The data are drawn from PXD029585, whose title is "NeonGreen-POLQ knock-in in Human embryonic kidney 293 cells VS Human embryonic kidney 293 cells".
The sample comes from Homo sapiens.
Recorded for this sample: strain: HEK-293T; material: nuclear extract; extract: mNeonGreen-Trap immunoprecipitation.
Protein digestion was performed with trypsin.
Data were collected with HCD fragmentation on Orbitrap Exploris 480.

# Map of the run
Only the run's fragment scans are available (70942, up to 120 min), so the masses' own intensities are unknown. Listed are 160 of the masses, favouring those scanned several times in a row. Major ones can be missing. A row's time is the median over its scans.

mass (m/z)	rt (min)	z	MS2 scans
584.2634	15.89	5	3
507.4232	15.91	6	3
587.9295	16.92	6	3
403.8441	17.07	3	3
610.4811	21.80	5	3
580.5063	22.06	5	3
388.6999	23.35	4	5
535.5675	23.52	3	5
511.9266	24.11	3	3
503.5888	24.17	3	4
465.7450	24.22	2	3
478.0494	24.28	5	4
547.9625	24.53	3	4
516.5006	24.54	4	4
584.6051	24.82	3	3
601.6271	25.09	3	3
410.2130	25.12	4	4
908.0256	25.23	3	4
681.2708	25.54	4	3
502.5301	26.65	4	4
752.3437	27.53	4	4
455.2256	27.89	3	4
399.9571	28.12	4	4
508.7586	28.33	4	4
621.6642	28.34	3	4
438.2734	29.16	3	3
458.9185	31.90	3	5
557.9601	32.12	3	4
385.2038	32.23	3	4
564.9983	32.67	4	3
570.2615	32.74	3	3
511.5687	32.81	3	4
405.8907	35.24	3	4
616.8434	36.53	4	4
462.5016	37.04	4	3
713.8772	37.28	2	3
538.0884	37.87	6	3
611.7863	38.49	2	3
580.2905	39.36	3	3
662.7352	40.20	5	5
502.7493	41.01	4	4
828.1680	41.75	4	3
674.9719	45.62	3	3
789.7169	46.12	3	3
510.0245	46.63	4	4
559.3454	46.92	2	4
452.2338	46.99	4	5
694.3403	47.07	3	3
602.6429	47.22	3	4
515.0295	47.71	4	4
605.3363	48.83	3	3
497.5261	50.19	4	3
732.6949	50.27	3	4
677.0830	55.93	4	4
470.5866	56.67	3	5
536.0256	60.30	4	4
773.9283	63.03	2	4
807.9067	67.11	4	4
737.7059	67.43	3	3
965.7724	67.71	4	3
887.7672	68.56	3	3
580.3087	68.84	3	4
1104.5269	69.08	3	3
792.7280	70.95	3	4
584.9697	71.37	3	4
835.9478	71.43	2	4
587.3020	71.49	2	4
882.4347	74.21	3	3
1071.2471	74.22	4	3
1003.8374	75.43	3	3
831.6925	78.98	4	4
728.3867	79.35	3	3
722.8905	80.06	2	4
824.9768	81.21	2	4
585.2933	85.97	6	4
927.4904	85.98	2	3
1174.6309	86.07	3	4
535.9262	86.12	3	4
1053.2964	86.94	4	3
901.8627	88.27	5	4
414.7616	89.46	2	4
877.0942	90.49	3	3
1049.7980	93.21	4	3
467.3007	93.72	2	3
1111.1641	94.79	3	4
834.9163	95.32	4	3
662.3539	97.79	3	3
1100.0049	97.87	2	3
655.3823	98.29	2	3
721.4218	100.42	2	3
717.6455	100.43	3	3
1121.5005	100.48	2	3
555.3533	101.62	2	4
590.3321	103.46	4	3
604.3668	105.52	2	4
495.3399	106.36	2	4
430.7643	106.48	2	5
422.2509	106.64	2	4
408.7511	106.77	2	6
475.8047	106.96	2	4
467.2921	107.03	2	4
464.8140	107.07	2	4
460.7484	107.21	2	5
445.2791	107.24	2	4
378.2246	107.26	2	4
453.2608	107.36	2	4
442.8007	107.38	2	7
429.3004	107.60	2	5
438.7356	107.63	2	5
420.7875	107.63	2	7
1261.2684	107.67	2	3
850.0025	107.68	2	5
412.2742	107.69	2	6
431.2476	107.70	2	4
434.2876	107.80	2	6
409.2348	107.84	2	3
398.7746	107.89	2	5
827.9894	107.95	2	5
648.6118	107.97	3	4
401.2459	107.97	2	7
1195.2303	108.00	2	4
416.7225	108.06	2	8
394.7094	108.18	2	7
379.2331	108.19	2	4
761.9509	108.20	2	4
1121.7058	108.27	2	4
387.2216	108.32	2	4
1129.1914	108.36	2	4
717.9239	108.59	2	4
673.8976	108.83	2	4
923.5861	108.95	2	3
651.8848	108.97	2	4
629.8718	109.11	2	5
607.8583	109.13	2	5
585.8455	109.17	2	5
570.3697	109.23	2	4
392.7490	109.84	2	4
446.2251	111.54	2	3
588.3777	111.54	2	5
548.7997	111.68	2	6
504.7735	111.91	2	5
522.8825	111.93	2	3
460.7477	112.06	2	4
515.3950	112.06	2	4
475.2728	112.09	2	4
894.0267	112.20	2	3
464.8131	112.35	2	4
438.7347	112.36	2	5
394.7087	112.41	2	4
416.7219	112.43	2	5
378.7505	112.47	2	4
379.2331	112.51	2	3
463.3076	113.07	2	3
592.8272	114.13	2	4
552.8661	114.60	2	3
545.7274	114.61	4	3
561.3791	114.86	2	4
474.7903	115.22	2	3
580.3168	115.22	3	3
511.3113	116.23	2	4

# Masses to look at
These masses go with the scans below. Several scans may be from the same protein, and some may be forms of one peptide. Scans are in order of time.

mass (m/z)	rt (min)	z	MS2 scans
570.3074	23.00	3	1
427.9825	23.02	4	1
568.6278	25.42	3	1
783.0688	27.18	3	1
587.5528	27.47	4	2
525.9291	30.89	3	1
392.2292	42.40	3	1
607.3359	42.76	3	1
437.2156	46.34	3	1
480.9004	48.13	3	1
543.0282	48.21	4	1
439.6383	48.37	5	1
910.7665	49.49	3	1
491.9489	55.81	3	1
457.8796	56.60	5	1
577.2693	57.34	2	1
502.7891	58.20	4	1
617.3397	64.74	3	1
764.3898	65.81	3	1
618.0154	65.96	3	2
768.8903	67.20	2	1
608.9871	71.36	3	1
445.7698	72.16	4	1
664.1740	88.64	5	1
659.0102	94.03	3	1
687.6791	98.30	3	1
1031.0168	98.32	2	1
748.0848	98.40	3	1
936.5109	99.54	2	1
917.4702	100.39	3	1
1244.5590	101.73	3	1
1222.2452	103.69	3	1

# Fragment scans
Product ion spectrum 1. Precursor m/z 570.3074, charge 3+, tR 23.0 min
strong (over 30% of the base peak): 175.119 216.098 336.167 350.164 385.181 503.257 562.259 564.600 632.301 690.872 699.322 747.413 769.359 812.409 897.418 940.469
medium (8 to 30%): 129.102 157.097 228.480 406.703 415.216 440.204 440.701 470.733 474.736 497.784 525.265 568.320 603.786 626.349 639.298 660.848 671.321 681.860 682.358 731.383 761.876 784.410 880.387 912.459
Interpreted peaks:
* 175.119 = y1
* 497.784 = y8(2+)
* 626.349 = y10(2+)
* 690.872 = y11(2+)
* 747.413 = y12(2+)
* 216.098 = b2
* 681.860 = y11-H2O(2+)
* 682.358 = y11-NH3(2+)
Peptide call: SQIEKEGVEHQLRR [90%]
Source protein: Aurora kinase B (AURKB, Q96GD4)

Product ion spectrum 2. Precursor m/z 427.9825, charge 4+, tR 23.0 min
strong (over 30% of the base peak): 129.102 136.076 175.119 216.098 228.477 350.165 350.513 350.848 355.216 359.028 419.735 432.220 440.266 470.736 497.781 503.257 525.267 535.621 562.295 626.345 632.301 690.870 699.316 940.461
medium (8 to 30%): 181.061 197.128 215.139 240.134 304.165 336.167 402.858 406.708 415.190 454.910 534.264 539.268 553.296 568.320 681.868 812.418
Same neutral mass as scan 1, at another charge and at about the same time. Shared peaks include scan 1's b2, y1, y8(2+), y10(2+) and y11(2+).
Interpreted peaks:
* 175.119 = y1
* 355.216 = y5(2+)
* 419.735 = y6(2+)
* 497.781 = y8(2+)
* 562.295 = y9(2+)
* 626.345 = y10(2+)
* 690.870 = y11(2+)
* 216.098 = b2
* 553.296 = y9-H2O(2+)
* 681.868 = y11-H2O(2+)
Peptide call: SQIEKEGVEHQLRR [99%]
Source protein: Aurora kinase B (AURKB, Q96GD4)

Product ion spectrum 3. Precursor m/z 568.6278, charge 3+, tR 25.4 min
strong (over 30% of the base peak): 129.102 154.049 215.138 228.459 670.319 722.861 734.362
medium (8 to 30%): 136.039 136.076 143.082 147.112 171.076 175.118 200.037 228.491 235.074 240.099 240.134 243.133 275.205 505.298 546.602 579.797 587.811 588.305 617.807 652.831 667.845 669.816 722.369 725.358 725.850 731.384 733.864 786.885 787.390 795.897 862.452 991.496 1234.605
Interpreted peaks:
* 147.112 = y1
* 275.205 = y2
* 505.298 = y4
* 862.452 = y7
* 991.496 = y8
* 1234.605 = y10
* 617.807 = y10(2+)
* 731.384 = y12(2+)
* 795.897 = y13(2+)
* 243.133 = b2
* 129.102 = y1-H2O
* 722.369 = y12-H2O(2+)
* 722.861 = y12-NH3(2+)
* 786.885 = y13-H2O(2+)
* 787.390 = y13-NH3(2+)
* 215.138 = a2
Peptide call: IEQVDKEDEITEKK [99%]
Source protein: Nucleolar protein 58 (NOP58, Q9Y2X3)

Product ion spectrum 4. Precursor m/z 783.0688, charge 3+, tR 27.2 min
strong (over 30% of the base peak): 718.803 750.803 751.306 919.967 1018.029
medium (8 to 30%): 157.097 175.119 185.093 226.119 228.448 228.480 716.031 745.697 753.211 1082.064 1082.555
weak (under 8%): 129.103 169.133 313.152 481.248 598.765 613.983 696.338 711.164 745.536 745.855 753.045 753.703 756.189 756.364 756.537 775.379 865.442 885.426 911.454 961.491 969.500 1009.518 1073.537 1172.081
Interpreted peaks:
* 175.119 = y1
* 961.491 = y9
* 481.248 = y9(2+)
* 919.967 = y17(2+)
* 969.500 = y18(2+)
* 1018.029 = y19(2+)
* 1082.064 = y20(2+)
* 185.093 = b2
* 313.152 = b3
* 911.454 = y17-NH3(2+)
* 1009.518 = y19-NH3(2+)
* 1073.537 = y20-NH3(2+)
* 157.097 = a2
* 226.119 = int(PQ)
Peptide call: SPQPVPSPRPQSQPPHSSPSPR [90%]
Source protein: Histone acetyltransferase p300 (EP300, Q09472)

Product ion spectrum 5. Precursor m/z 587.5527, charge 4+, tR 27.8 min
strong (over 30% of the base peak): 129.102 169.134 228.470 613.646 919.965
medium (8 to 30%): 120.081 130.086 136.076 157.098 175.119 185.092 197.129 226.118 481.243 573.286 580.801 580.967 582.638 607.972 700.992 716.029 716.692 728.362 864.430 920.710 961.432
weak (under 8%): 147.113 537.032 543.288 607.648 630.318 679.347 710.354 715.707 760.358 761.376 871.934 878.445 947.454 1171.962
The same neutral mass as scan 4, at another charge. The peaks in common include that scan's b2, y1, y9(2+) and y17(2+).
Interpreted peaks:
* 175.119 = y1
* 543.288 = y5
* 630.318 = y6
* 864.430 = y8
* 481.243 = y9(2+)
* 919.965 = y17(2+)
* 613.646 = y17(3+)
* 185.092 = b2
* 157.098 = a2
Peptide call: SPQPVPSPRPQSQPPHSSPSPR [90%]
Source protein: Histone acetyltransferase p300 (EP300, Q09472)

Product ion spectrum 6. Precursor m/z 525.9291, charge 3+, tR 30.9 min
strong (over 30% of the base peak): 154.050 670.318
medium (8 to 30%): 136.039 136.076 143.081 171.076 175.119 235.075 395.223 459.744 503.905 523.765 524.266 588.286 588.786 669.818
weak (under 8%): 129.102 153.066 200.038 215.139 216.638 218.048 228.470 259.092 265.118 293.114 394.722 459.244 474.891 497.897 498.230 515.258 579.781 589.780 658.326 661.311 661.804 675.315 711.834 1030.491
Interpreted peaks:
* 129.102 = y1-H2O
* 658.326 = y11-H2O(2+)
* 215.139 = a2
Peptide call: IEQVDKEDEITEK [60%]; none of these [40%]
Source protein: Nucleolar protein 58 (NOP58, Q9Y2X3), if the peptide is right

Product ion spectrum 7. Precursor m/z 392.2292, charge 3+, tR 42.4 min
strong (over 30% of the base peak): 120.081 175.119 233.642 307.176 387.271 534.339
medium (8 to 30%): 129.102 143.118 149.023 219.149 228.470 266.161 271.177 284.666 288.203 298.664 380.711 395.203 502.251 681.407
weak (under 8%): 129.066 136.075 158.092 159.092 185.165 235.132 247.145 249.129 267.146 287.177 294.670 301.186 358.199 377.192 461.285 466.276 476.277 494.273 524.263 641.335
Interpreted peaks:
* 175.119 = y1
* 288.203 = y2
* 387.271 = y3
* 534.339 = y4
* 681.407 = y5
* 266.161 = b2
* 395.203 = b3
* 494.273 = b4
* 641.335 = b5
* 158.092 = y1-NH3
* 271.177 = y2-NH3
* 377.192 = b3-H2O
* 466.276 = a4
* 219.149 = int(VF-CO)
* 247.145 = int(VF)
* 120.081 = imm. F
Peptide call: HKEVFFVIR [99%]
Source protein: Histone acetyltransferase p300 (EP300, Q09472)

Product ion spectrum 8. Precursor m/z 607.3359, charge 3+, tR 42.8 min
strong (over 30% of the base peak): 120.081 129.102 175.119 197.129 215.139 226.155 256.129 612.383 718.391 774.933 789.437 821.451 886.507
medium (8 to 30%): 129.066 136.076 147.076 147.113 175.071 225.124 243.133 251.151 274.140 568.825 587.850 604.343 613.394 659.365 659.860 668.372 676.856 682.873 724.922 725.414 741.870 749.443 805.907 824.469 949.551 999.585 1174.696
Interpreted peaks:
* 175.119 = y1
* 612.383 = y5
* 749.443 = y6
* 886.507 = y7
* 999.585 = y8
* 568.825 = y9(2+)
* 604.343 = y10(2+)
* 668.372 = y11(2+)
* 724.922 = y12(2+)
* 789.437 = y13(2+)
* 243.133 = b2
* 659.860 = y11-NH3(2+)
* 225.124 = b2-H2O
* 215.139 = a2
Peptide call: EIEIQAHLHHPNILR [99%]
Source protein: Aurora kinase B (AURKB, Q96GD4)

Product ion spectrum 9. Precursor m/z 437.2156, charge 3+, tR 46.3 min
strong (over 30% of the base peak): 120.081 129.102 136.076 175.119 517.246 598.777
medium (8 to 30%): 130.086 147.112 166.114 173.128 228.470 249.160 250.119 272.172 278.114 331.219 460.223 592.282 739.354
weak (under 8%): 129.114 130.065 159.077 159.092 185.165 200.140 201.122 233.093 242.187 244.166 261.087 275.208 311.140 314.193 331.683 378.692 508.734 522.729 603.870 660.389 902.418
Interpreted peaks:
* 175.119 = y1
* 331.219 = y2
* 166.114 = y2(2+)
* 378.692 = y5(2+)
* 460.223 = y6(2+)
* 517.246 = y7(2+)
* 598.777 = y8(2+)
* 314.193 = y2-NH3
* 592.282 = y4-NH3
* 739.354 = y5-NH3
* 902.418 = y6-NH3
* 508.734 = y7-NH3(2+)
* 249.160 = a2
* 250.119 = int(YN-CO)
* 278.114 = int(YN)
* 311.140 = int(YF)
* 120.081 = imm. F
* 129.114 = imm. R
* 136.076 = imm. Y
Peptide call: LYNYFYDRR [99%]
Source protein: Aurora kinase B (AURKB, Q96GD4)

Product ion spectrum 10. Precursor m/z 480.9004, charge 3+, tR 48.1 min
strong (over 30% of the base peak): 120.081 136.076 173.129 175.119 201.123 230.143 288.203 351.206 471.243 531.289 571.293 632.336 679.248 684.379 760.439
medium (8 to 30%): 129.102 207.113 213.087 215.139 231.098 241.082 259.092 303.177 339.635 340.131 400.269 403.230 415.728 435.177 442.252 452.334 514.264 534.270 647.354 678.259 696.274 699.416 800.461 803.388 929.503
Interpreted peaks:
* 175.119 = y1
* 288.203 = y2
* 403.230 = y3
* 531.289 = y4
* 632.336 = y5
* 696.274 = b5
* 514.264 = y4-NH3
* 435.177 = b3-NH3
* 678.259 = b5-H2O
* 679.248 = b5-NH3
* 339.635 = b5-H2O(2+)
* 340.131 = b5-NH3(2+)
Peptide call: QWHEDITQDLR [99%]
Source protein: Histone acetyltransferase p300 (EP300, Q09472)
Another precursor seems to contribute: LSFYETGEIPRK (3+, m/z 480.59): b2 201.123, y3 400.269, y6 699.416, y7 800.461, y8 929.503

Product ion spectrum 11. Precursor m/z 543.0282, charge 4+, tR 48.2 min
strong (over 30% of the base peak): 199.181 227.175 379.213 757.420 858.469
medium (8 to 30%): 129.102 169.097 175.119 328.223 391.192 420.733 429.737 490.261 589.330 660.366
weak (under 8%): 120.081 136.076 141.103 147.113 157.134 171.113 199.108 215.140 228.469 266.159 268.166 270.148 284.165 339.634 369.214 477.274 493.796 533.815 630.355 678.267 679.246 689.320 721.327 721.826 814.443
Interpreted peaks:
* 147.113 = y1
* 630.355 = y10(2+)
* 129.102 = y1-H2O
* 266.159 = y2-H2O
* 678.267 = b5-H2O
* 679.246 = b5-NH3
* 339.634 = b5-H2O(2+)
Peptide call: QWHEDITQDLRNHLVHK [60%]; none of these [40%]
Source protein: Histone acetyltransferase p300 (EP300, Q09472), if the peptide is right
Another precursor seems to contribute: LITPAVVSER (2+, m/z 542.82): y1 175.119, b2 227.175, b3 328.223, y3 391.192, y4 490.261, y5 589.330, y6 660.366, y7 757.420, y8 858.469

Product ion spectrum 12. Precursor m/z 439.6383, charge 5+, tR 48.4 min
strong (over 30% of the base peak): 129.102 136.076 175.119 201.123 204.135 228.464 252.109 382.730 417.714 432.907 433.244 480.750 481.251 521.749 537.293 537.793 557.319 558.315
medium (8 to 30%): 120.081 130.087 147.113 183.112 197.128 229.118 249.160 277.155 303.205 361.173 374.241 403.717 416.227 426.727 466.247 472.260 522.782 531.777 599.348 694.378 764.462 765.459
Interpreted peaks:
* 175.119 = y1
* 557.319 = y4
* 694.378 = y5
* 426.727 = y7(2+)
* 252.109 = b2
* 361.173 = b6(2+)
* 417.714 = b7(2+)
* 522.782 = b9(2+)
* 531.777 = y9-NH3(2+)
Peptide call: HNPSERLPLAQVSAHPWVR [99%]
Source protein: Aurora kinase B (AURKB, Q96GD4)

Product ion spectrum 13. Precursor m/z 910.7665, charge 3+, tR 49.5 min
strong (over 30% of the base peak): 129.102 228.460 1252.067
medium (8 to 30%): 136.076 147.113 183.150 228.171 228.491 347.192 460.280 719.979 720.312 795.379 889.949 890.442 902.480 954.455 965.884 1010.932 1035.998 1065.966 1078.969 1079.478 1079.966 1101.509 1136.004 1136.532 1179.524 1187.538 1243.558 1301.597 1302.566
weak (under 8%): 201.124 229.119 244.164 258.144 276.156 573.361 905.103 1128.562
Interpreted peaks:
* 147.113 = y1
* 276.156 = y2
* 347.192 = y3
* 460.280 = y4
* 573.361 = y5
* 889.949 = y15(2+)
* 954.455 = y16(2+)
* 1035.998 = y17(2+)
* 1101.509 = y18(2+)
* 1187.538 = y20(2+)
* 1252.067 = y21(2+)
* 1301.597 = y22(2+)
* 228.171 = b2
* 1010.932 = b17(2+)
* 1079.478 = b18(2+)
* 1136.004 = b19(2+)
* 129.102 = y1-H2O
* 258.144 = y2-H2O
* 1243.558 = y21-NH3(2+)
* 905.103 = precursor-NH3(3+)
* 201.124 = int(VE-CO)
* 229.119 = int(VE)
* 136.076 = imm. Y
Peptide call: KVEGDMYESANNRAEYYHLLAEK [99%]
Source protein: Histone acetyltransferase p300 (EP300, Q09472)

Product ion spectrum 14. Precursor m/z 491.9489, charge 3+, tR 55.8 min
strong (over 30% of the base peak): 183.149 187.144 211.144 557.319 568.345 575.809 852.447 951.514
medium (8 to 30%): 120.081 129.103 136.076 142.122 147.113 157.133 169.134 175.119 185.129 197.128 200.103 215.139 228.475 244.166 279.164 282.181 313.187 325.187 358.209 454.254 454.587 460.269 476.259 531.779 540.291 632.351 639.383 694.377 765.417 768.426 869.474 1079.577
Relative to scan 12, the neutral mass is about 720.33 Da lighter. The peaks in common include that scan's y1, y4 and y5.
Interpreted peaks:
* 175.119 = y1
* 460.269 = y3
* 557.319 = y4
* 279.164 = y4(2+)
* 694.377 = y5
* 765.417 = y6
* 852.447 = y7
* 951.514 = y8
* 476.259 = y8(2+)
* 1079.577 = y9
* 540.291 = y9(2+)
* 575.809 = y10(2+)
* 632.351 = y11(2+)
* 454.254 = y12(3+)
* 211.144 = b2
* 531.779 = y9-NH3(2+)
* 183.149 = a2
* 157.133 = int(LA-CO)
* 185.129 = int(LA)
* 200.103 = int(AQ)
* 282.181 = int(PLA)
* 313.187 = int(LAQ)
* 454.587 = y12(3+) M+1
Peptide call: LPLAQVSAHPWVR [99%]
Source protein: Aurora kinase B (AURKB, Q96GD4)

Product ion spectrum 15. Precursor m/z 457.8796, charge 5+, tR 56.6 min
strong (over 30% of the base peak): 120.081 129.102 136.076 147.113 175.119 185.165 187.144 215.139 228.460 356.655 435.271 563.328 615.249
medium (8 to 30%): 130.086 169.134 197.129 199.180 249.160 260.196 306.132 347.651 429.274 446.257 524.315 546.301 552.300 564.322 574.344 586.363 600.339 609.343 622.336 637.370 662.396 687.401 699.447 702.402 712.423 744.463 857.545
Interpreted peaks:
* 147.113 = y1
* 260.196 = y2
* 446.257 = y4
* 574.344 = y5
* 744.463 = y7
* 857.545 = y8
* 429.274 = y8(2+)
* 712.423 = y13(2+)
* 129.102 = y1-H2O
* 130.086 = y1-NH3
* 185.165 = a2
Peptide call: VIHRDIKPENLLLGLKGELK [90%]
Source protein: Aurora kinase B (AURKB, Q96GD4)

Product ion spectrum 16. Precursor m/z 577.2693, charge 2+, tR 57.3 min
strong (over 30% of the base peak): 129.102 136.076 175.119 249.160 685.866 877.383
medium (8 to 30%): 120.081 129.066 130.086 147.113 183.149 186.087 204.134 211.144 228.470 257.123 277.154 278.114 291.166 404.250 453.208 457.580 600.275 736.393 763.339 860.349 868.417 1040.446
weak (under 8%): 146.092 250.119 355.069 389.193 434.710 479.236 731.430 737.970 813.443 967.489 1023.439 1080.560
Interpreted peaks:
* 175.119 = y1
* 453.208 = y3
* 600.275 = y4
* 763.339 = y5
* 877.383 = y6
* 1040.446 = y7
* 277.154 = b2
* 860.349 = y6-NH3
* 249.160 = a2
* 250.119 = int(YN-CO)
* 278.114 = int(YN)
* 120.081 = imm. F
* 136.076 = imm. Y
Peptide call: LYNYFYDR [99%]
Source protein: Aurora kinase B (AURKB, Q96GD4)
Another precursor seems to contribute: AGQTPQERVEEVLSGK (3+, m/z 576.64): b2 129.066, y1 147.113, y2 204.134, b3 257.123, y3 291.166, y4 404.250, b9 967.489

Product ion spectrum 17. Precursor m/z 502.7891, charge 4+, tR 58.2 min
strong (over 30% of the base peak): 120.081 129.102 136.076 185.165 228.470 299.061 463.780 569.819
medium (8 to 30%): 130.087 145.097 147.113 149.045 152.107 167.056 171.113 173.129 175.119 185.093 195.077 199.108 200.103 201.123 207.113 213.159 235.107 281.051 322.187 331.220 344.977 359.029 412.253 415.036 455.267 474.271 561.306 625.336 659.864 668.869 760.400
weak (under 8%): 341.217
Interpreted peaks:
* 175.119 = y1
* 331.220 = y2
* 463.780 = y8(2+)
* 569.819 = y10(2+)
* 668.869 = y12(2+)
* 213.159 = b2
* 341.217 = b3
* 412.253 = b4
* 455.267 = y8-NH3(2+)
* 561.306 = y10-NH3(2+)
* 659.864 = y12-H2O(2+)
* 185.165 = a2
* 171.113 = int(PT-CO)
* 199.108 = int(PT)
* 200.103 = int(QA)
* 120.081 = imm. F
Peptide call: LVQAIFPTPDPAALKDRR [90%]
Source protein: Histone acetyltransferase p300 (EP300, Q09472) (or a close relative)

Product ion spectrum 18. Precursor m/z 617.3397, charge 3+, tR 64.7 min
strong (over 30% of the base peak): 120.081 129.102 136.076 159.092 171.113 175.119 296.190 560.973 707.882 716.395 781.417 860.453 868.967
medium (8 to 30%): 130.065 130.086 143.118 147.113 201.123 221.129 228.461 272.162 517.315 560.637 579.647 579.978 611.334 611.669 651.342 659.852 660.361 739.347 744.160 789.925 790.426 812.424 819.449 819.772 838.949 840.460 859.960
Interpreted peaks:
* 175.119 = y1
* 296.190 = y4(2+)
* 659.852 = y10(2+)
* 716.395 = y11(2+)
* 789.925 = y12(2+)
* 840.460 = y13(2+)
* 560.637 = y13(3+)
* 868.967 = y14(2+)
* 579.647 = y14(3+)
* 171.113 = b2
* 272.162 = b3
* 651.342 = y10-NH3(2+)
* 707.882 = y11-NH3(2+)
* 781.417 = y12-NH3(2+)
* 859.960 = y14-H2O(2+)
* 860.453 = y14-NH3(2+)
* 143.118 = a2
* 611.334 = precursor-H2O(3+)
* 611.669 = precursor-NH3(3+)
* 120.081 = imm. F
* 560.973 = y13(3+) M+1
* 579.978 = y14(3+) M+1
* 790.426 = y12(2+) M+1
Peptide call: LGTFLENRVNDFLRR [99%]
Source protein: Histone acetyltransferase p300 (EP300, Q09472)

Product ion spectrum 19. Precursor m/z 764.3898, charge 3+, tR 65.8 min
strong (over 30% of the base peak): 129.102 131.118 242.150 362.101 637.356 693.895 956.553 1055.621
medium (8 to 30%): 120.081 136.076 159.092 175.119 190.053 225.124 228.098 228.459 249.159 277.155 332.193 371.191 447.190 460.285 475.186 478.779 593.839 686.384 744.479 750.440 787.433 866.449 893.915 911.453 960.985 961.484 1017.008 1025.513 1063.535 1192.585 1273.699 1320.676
Interpreted peaks:
* 332.193 = y3
* 460.285 = y4
* 686.384 = y6
* 787.433 = y7
* 1063.535 = y9
* 1192.585 = y10
* 1320.676 = y11
* 911.453 = y15(2+)
* 960.985 = y16(2+)
* 1025.513 = y17(2+)
* 242.150 = b2
* 371.191 = b3
* 129.102 = y1-H2O
* 1017.008 = y17-NH3(2+)
* 225.124 = b2-NH3
* 120.081 = imm. F
* 159.092 = imm. W
* 961.484 = y16(2+) M+1
Peptide call: LQEVDSLWKEFETPEKANK [99%]
Source protein: Nucleolar protein 58 (NOP58, Q9Y2X3)

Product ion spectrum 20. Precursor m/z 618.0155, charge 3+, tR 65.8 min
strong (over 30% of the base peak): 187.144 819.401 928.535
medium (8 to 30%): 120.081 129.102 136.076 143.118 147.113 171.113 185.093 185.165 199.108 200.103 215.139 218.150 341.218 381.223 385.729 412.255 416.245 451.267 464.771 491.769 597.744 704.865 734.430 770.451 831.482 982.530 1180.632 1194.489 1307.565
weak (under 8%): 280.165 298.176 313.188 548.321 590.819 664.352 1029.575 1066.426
Relative to scan 17, the neutral mass is about 156.10 Da lighter. The peaks in common include scan 17's b3 and b4. Moved by the same mass, divided by the ion's charge: that scan's y8(2+) to 385.729 (y7(2+) here), y10(2+) to 491.769 (y9(2+) here), y12(2+) to 590.819 (y11(2+) here).
Interpreted peaks:
* 770.451 = y7
* 385.729 = y7(2+)
* 982.530 = y9
* 491.769 = y9(2+)
* 1180.632 = y11
* 590.819 = y11(2+)
* 664.352 = y12(2+)
* 341.218 = b3
* 412.255 = b4
* 185.165 = a2
* 313.188 = int(QAI)
* 120.081 = imm. F
Peptide call: LVQAIFPTPDPAALKDR [90%]
Source protein: Histone acetyltransferase p300 (EP300, Q09472) (or a close relative)
Another precursor seems to contribute: AQGDSLLGLGDPSLLTPPPGAKPHK (4+, m/z 617.34): y1 147.113, b2 200.103, y3 381.223, y7 734.430, y8 831.482, y9 928.535

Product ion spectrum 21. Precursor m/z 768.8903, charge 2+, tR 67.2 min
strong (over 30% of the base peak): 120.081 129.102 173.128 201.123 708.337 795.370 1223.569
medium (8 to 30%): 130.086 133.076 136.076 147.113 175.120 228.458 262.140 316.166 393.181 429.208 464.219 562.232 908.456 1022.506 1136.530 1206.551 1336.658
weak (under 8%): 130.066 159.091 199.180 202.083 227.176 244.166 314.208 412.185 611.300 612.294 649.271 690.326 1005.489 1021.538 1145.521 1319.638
Interpreted peaks:
* 147.113 = y1
* 262.140 = y2
* 393.181 = y3
* 464.219 = y4
* 708.337 = y6
* 795.370 = y7
* 908.456 = y8
* 1022.506 = y9
* 1223.569 = y11
* 612.294 = y11(2+)
* 1336.658 = y12
* 201.123 = b2
* 314.208 = b3
* 129.102 = y1-H2O
* 130.086 = y1-NH3
* 690.326 = y6-H2O
* 1206.551 = y11-NH3
* 1319.638 = y12-NH3
* 173.128 = a2
* 202.083 = int(SN)
* 316.166 = int(PFA)
* 429.208 = int(LSNN)
* 562.232 = int(PFAMD)
* 120.081 = imm. F
Peptide call: TVLSNNLSPFAMDK [99%]
Source protein: Histone acetyltransferase p300 (EP300, Q09472)

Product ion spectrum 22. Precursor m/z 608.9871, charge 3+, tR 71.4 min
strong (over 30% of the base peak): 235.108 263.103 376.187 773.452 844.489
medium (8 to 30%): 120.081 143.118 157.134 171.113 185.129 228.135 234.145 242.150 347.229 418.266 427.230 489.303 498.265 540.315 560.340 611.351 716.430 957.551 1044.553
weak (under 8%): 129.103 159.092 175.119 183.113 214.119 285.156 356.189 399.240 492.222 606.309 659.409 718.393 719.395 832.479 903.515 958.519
Interpreted peaks:
* 175.119 = y1
* 1044.553 = y9
* 228.135 = b2
Peptide call: LNLSCIHSPVVNELMR [60%]; none of these [40%]
Source protein: Nucleolar protein 58 (NOP58, Q9Y2X3), if the peptide is right

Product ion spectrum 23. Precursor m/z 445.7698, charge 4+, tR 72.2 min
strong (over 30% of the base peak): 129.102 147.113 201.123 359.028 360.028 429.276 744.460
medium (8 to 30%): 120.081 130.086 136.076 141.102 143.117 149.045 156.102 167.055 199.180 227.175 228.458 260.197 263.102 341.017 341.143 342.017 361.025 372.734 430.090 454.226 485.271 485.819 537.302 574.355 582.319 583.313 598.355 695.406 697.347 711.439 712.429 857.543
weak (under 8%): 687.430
Against scan 15, this peptide measures about 505.31 Da lighter. Recurring here: that scan's y1, y2, y5, y7, y8, y8(2+) and y13(2+).
Interpreted peaks:
* 147.113 = y1
* 260.197 = y2
* 574.355 = y5
* 744.460 = y7
* 372.734 = y7(2+)
* 857.543 = y8
* 429.276 = y8(2+)
* 485.819 = y9(2+)
* 712.429 = y13(2+)
* 583.313 = b5
* 697.347 = b6
* 129.102 = y1-H2O
* 130.086 = y1-NH3
* 201.123 = a2
* 199.180 = int(LL-CO)
* 227.175 = int(LL)
* 341.143 = int(PEN)
* 454.226 = int(PENL)
Peptide call: DIKPENLLLGLKGELK [99%]
Source protein: Aurora kinase B (AURKB, Q96GD4)

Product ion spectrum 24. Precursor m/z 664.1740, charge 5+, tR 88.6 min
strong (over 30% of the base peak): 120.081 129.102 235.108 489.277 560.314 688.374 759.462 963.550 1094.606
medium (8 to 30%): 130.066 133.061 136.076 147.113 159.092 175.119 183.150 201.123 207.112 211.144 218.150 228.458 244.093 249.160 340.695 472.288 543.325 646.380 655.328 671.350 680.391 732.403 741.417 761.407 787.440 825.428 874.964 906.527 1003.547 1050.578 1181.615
Interpreted peaks:
* 175.119 = y1
* 472.288 = y4
* 543.325 = y5
* 340.695 = y6(2+)
* 201.123 = a2
* 120.081 = imm. F
* 159.092 = imm. W
Peptide call: DIKPENLLLGLKGELKIADFGWSVHAPSLR [60%]; none of these [40%]
Source protein: Aurora kinase B (AURKB, Q96GD4), if the peptide is right
Another precursor seems to contribute: FSMGFIDSIIAK (2+, m/z 664.85): y1 147.113, y2 218.150, b2 235.108, y6 646.380, y7 759.462, y8 906.527, y9 963.550

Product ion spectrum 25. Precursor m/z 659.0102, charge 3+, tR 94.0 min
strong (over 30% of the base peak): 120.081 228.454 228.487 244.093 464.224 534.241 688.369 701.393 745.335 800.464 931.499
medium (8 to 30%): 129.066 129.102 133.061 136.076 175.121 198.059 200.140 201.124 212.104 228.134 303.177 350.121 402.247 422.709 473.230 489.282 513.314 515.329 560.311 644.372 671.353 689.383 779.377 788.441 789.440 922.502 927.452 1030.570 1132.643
Interpreted peaks:
* 175.121 = y1
* 303.177 = y3
* 402.247 = y4
* 515.329 = y5
* 644.372 = y6
* 701.393 = y7
* 800.464 = y8
* 931.499 = y9
* 1030.570 = y10
* 350.121 = b3
* 534.241 = b5
* 745.335 = b7
* 228.134 = int(VGA)
Peptide call: M[Oxidation]MAIAPNVTVMVGELVGAR [50%]; MM[Oxidation]AIAPNVTVMVGELVGAR [50%]
Too few site-determining ions to place the modification firmly.
Source protein: Nucleolar protein 58 (NOP58, Q9Y2X3)

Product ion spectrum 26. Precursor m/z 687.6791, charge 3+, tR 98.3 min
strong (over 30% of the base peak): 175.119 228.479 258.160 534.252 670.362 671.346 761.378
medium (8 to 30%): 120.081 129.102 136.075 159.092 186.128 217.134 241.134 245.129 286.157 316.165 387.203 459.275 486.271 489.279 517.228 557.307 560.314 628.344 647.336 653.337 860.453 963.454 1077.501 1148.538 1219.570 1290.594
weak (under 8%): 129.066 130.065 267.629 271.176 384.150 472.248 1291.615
Interpreted peaks:
* 175.119 = y1
* 534.252 = y4
* 267.629 = y4(2+)
* 647.336 = y5
* 761.378 = y6
* 860.453 = y7
* 963.454 = y8
* 1077.501 = y9
* 1148.538 = y10
* 1219.570 = y11
* 1290.594 = y12
* 286.157 = b2
* 517.228 = y4-NH3
* 258.160 = a2
* 316.165 = int(PFA)
* 387.203 = int(PFAA)
* 486.271 = int(PFAAV)
* 557.307 = int(PFAAVA)
* 120.081 = imm. F
* 159.092 = imm. W
Peptide call: WVPFAAVAAANCVNIPMMR [99%]
Source protein: Sideroflexin-2 (SFXN2, Q96NB2)

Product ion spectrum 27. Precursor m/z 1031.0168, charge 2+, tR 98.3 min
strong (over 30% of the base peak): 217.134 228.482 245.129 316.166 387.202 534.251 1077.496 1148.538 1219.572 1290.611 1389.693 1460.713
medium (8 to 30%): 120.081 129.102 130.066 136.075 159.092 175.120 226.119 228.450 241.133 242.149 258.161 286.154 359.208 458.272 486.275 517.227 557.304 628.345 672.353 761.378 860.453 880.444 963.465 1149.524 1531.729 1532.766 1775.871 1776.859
Same neutral mass as scan 26, in a different charge state and at about the same time. Shared peaks include that scan's y4, y6, y7, y8, y9, y10, y11 and y12.
Interpreted peaks:
* 175.120 = y1
* 534.251 = y4
* 761.378 = y6
* 860.453 = y7
* 963.465 = y8
* 1077.496 = y9
* 1148.538 = y10
* 1219.572 = y11
* 1290.611 = y12
* 1389.693 = y13
* 1460.713 = y14
* 1775.871 = y17
* 286.154 = b2
* 672.353 = b6
* 517.227 = y4-NH3
* 258.161 = a2
* 217.134 = int(PF-CO)
* 242.149 = int(AAV)
* 245.129 = int(PF)
* 316.166 = int(PFA)
* 387.202 = int(PFAA)
* 557.304 = int(PFAAVA)
* 120.081 = imm. F
* 159.092 = imm. W
Peptide call: WVPFAAVAAANCVNIPMMR [99%]
Source protein: Sideroflexin-2 (SFXN2, Q96NB2)

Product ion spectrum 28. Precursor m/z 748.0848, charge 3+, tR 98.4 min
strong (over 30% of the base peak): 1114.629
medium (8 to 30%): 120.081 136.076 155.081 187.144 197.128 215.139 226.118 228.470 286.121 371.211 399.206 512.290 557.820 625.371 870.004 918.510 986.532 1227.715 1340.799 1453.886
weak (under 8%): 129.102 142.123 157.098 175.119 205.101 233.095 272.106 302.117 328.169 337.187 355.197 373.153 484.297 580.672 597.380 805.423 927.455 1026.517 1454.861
Interpreted peaks:
* 805.423 = y6
* 918.510 = y7
* 1114.629 = y9
* 557.820 = y9(2+)
* 1227.715 = y10
* 1340.799 = y11
* 1453.886 = y12
* 870.004 = y15(2+)
* 215.139 = b2
* 129.102 = y1-H2O
* 197.128 = b2-H2O
* 328.169 = b3-H2O
* 187.144 = a2
* 155.081 = int(PG)
* 205.101 = int(TM-CO)
* 226.118 = int(APG)
* 233.095 = int(TM)
* 286.121 = int(PGM)
* 399.206 = int(PGMI)
* 512.290 = int(PGMIL)
* 625.371 = int(PGMILL)
Peptide call: ITMSAPGMILLPVIMERLEK [90%]
Source protein: Sideroflexin-2 (SFXN2, Q96NB2)

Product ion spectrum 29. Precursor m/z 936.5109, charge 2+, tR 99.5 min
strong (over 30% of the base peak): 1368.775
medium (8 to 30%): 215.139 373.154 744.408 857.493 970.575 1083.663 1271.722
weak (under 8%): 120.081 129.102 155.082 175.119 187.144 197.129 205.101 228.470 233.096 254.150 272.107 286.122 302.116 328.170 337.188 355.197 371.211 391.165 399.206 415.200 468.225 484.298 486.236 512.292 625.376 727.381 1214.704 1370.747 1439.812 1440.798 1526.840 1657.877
Relative to scan 28, this peptide measures about 370.23 Da lighter. The peaks in common include that scan's b2. Moved by the same mass: scan 28's y9 to 744.408 (y6 here), y10 to 857.493 (y7 here), y11 to 970.575 (y8 here), y12 to 1083.663 (y9 here).
Interpreted peaks:
* 175.119 = y1
* 744.408 = y6
* 857.493 = y7
* 970.575 = y8
* 1083.663 = y9
* 1214.704 = y10
* 1271.722 = y11
* 1368.775 = y12
* 1439.812 = y13
* 1526.840 = y14
* 1657.877 = y15
* 215.139 = b2
* 727.381 = y6-NH3
* 197.129 = b2-H2O
* 328.170 = b3-H2O
* 415.200 = b4-H2O
* 486.236 = b5-H2O
* 187.144 = a2
* 155.082 = int(PG)
* 205.101 = int(TM-CO)
* 233.096 = int(TM)
* 286.122 = int(PGM)
* 391.165 = int(TMSA)
* 399.206 = int(PGMI)
* 512.292 = int(PGMIL)
* 625.376 = int(PGMILL)
Peptide call: ITMSAPGMILLPVIMER [99%]
Source protein: Sideroflexin-2 (SFXN2, Q96NB2)

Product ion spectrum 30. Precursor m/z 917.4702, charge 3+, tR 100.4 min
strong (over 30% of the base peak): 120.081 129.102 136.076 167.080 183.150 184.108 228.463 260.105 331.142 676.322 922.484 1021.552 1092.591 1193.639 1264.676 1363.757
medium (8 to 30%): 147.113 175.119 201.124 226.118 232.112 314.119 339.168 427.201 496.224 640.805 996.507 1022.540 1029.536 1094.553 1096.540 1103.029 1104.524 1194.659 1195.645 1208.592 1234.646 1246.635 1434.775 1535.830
Interpreted peaks:
* 147.113 = y1
* 922.484 = y8
* 1021.552 = y9
* 1092.591 = y10
* 1193.639 = y11
* 1264.676 = y12
* 1363.757 = y13
* 1434.775 = y14
* 1535.830 = y15
* 260.105 = b2
* 331.142 = b3
* 129.102 = y1-H2O
* 314.119 = b3-NH3
* 427.201 = b4-NH3
* 232.112 = a2
* 201.124 = int(LS)
* 120.081 = imm. F
* 136.076 = imm. Y
Peptide call: QMALSYFTATTTAVATAVGMNMLTKK [90%]
Source protein: Sideroflexin-2 (SFXN2, Q96NB2)

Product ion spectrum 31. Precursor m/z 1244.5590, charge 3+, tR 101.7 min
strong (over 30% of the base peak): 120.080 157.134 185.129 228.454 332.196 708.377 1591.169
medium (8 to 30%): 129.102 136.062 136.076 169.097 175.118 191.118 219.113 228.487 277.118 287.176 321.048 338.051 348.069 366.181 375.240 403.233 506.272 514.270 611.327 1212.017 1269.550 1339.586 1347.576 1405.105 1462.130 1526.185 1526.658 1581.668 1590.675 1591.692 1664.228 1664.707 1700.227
Interpreted peaks:
* 175.118 = y1
* 514.270 = y4
* 611.327 = y5
* 708.377 = y6
* 1591.692 = y28(2+)
* 185.129 = b2
* 332.196 = b3
* 403.233 = b4
* 1339.586 = y24-H2O(2+)
* 157.134 = a2
* 375.240 = a4
* 191.118 = int(FA-CO)
* 219.113 = int(FA)
* 277.118 = int(FE)
* 366.181 = int(FAF)
* 120.080 = imm. F
* 136.076 = imm. Y
Peptide call: ALFAFEEIDGVDLCFFGMHVQEYGSDCPPPNQR [90%]
Source protein: Histone acetyltransferase p300 (EP300, Q09472)

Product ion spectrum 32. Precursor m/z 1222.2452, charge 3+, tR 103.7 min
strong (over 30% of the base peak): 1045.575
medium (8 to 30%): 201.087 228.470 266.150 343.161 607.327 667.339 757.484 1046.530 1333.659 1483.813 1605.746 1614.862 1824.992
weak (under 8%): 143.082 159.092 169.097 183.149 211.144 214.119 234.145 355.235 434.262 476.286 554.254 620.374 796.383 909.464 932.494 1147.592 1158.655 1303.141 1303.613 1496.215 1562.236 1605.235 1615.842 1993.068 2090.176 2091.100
Interpreted peaks: none made
Peptide call: no peptide assigned

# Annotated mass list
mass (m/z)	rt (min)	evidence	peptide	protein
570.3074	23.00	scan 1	SQIEKEGVEHQLRR	AURKB
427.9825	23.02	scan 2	SQIEKEGVEHQLRR	AURKB
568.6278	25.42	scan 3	IEQVDKEDEITEKK	NOP58
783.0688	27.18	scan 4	SPQPVPSPRPQSQPPHSSPSPR	EP300
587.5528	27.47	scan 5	SPQPVPSPRPQSQPPHSSPSPR	EP300
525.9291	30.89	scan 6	IEQVDKEDEITEK (uncertain)	NOP58, if the peptide is right
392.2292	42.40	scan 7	HKEVFFVIR	EP300
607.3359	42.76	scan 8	EIEIQAHLHHPNILR	AURKB
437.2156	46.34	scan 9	LYNYFYDRR	AURKB
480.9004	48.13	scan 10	QWHEDITQDLR	EP300
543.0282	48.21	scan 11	QWHEDITQDLRNHLVHK (uncertain)	EP300, if the peptide is right
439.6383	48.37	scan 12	HNPSERLPLAQVSAHPWVR	AURKB
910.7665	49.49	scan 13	KVEGDMYESANNRAEYYHLLAEK	EP300
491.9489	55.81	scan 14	LPLAQVSAHPWVR	AURKB
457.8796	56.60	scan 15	VIHRDIKPENLLLGLKGELK	AURKB
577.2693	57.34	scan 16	LYNYFYDR	AURKB
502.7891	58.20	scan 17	LVQAIFPTPDPAALKDRR	EP300 (or a close relative)
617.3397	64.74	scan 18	LGTFLENRVNDFLRR	EP300
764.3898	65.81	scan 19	LQEVDSLWKEFETPEKANK	NOP58
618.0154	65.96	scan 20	LVQAIFPTPDPAALKDR	EP300 (or a close relative)
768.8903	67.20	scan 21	TVLSNNLSPFAMDK	EP300
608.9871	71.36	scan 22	LNLSCIHSPVVNELMR (uncertain)	NOP58, if the peptide is right
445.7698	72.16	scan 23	DIKPENLLLGLKGELK	AURKB
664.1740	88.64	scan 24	DIKPENLLLGLKGELKIADFGWSVHAPSLR (uncertain)	AURKB, if the peptide is right
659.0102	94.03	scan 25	M[Oxidation]MAIAPNVTVMVGELVGAR (site uncertain)	NOP58
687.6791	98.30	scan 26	WVPFAAVAAANCVNIPMMR	SFXN2
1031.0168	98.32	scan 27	WVPFAAVAAANCVNIPMMR	SFXN2
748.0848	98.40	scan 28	ITMSAPGMILLPVIMERLEK	SFXN2
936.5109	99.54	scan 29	ITMSAPGMILLPVIMER	SFXN2
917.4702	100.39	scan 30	QMALSYFTATTTAVATAVGMNMLTKK	SFXN2
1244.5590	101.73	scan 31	ALFAFEEIDGVDLCFFGMHVQEYGSDCPPPNQR	EP300
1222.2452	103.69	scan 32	unknown	-

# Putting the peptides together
- Scans 1, 2, 8, 9, 12, 14, 15, 16 and 23: 8 peptides of Aurora kinase B (AURKB, Q96GD4). These scans cover residues 111-148, 196-215 and 310-328 of its 344 residues. Scan 24 may belong here too.
- Scans 3, 19 and 25: 3 peptides of Nucleolar protein 58 (NOP58, Q9Y2X3). These scans cover residues 22-40, 279-297 and 445-458 of its 529 residues. Scans 6 and 22 may belong here too.
- Scans 4, 5, 7, 10, 13, 17, 18, 20, 21 and 31: 9 peptides of Histone acetyltransferase p300 (EP300, Q09472). These scans cover residues 278-291, 570-580, 587-604, 614-636, 1298-1312, 1359-1391, 1591-1599 and 2309-2330 of its 2414 residues. 2 of the peptides could also come from a close relative. Scan 11 may belong here too.
- Scans 26, 27, 28, 29 and 30: 4 peptides of Sideroflexin-2 (SFXN2, Q96NB2). These scans cover residues 145-170, 178-196 and 233-252 of its 322 residues.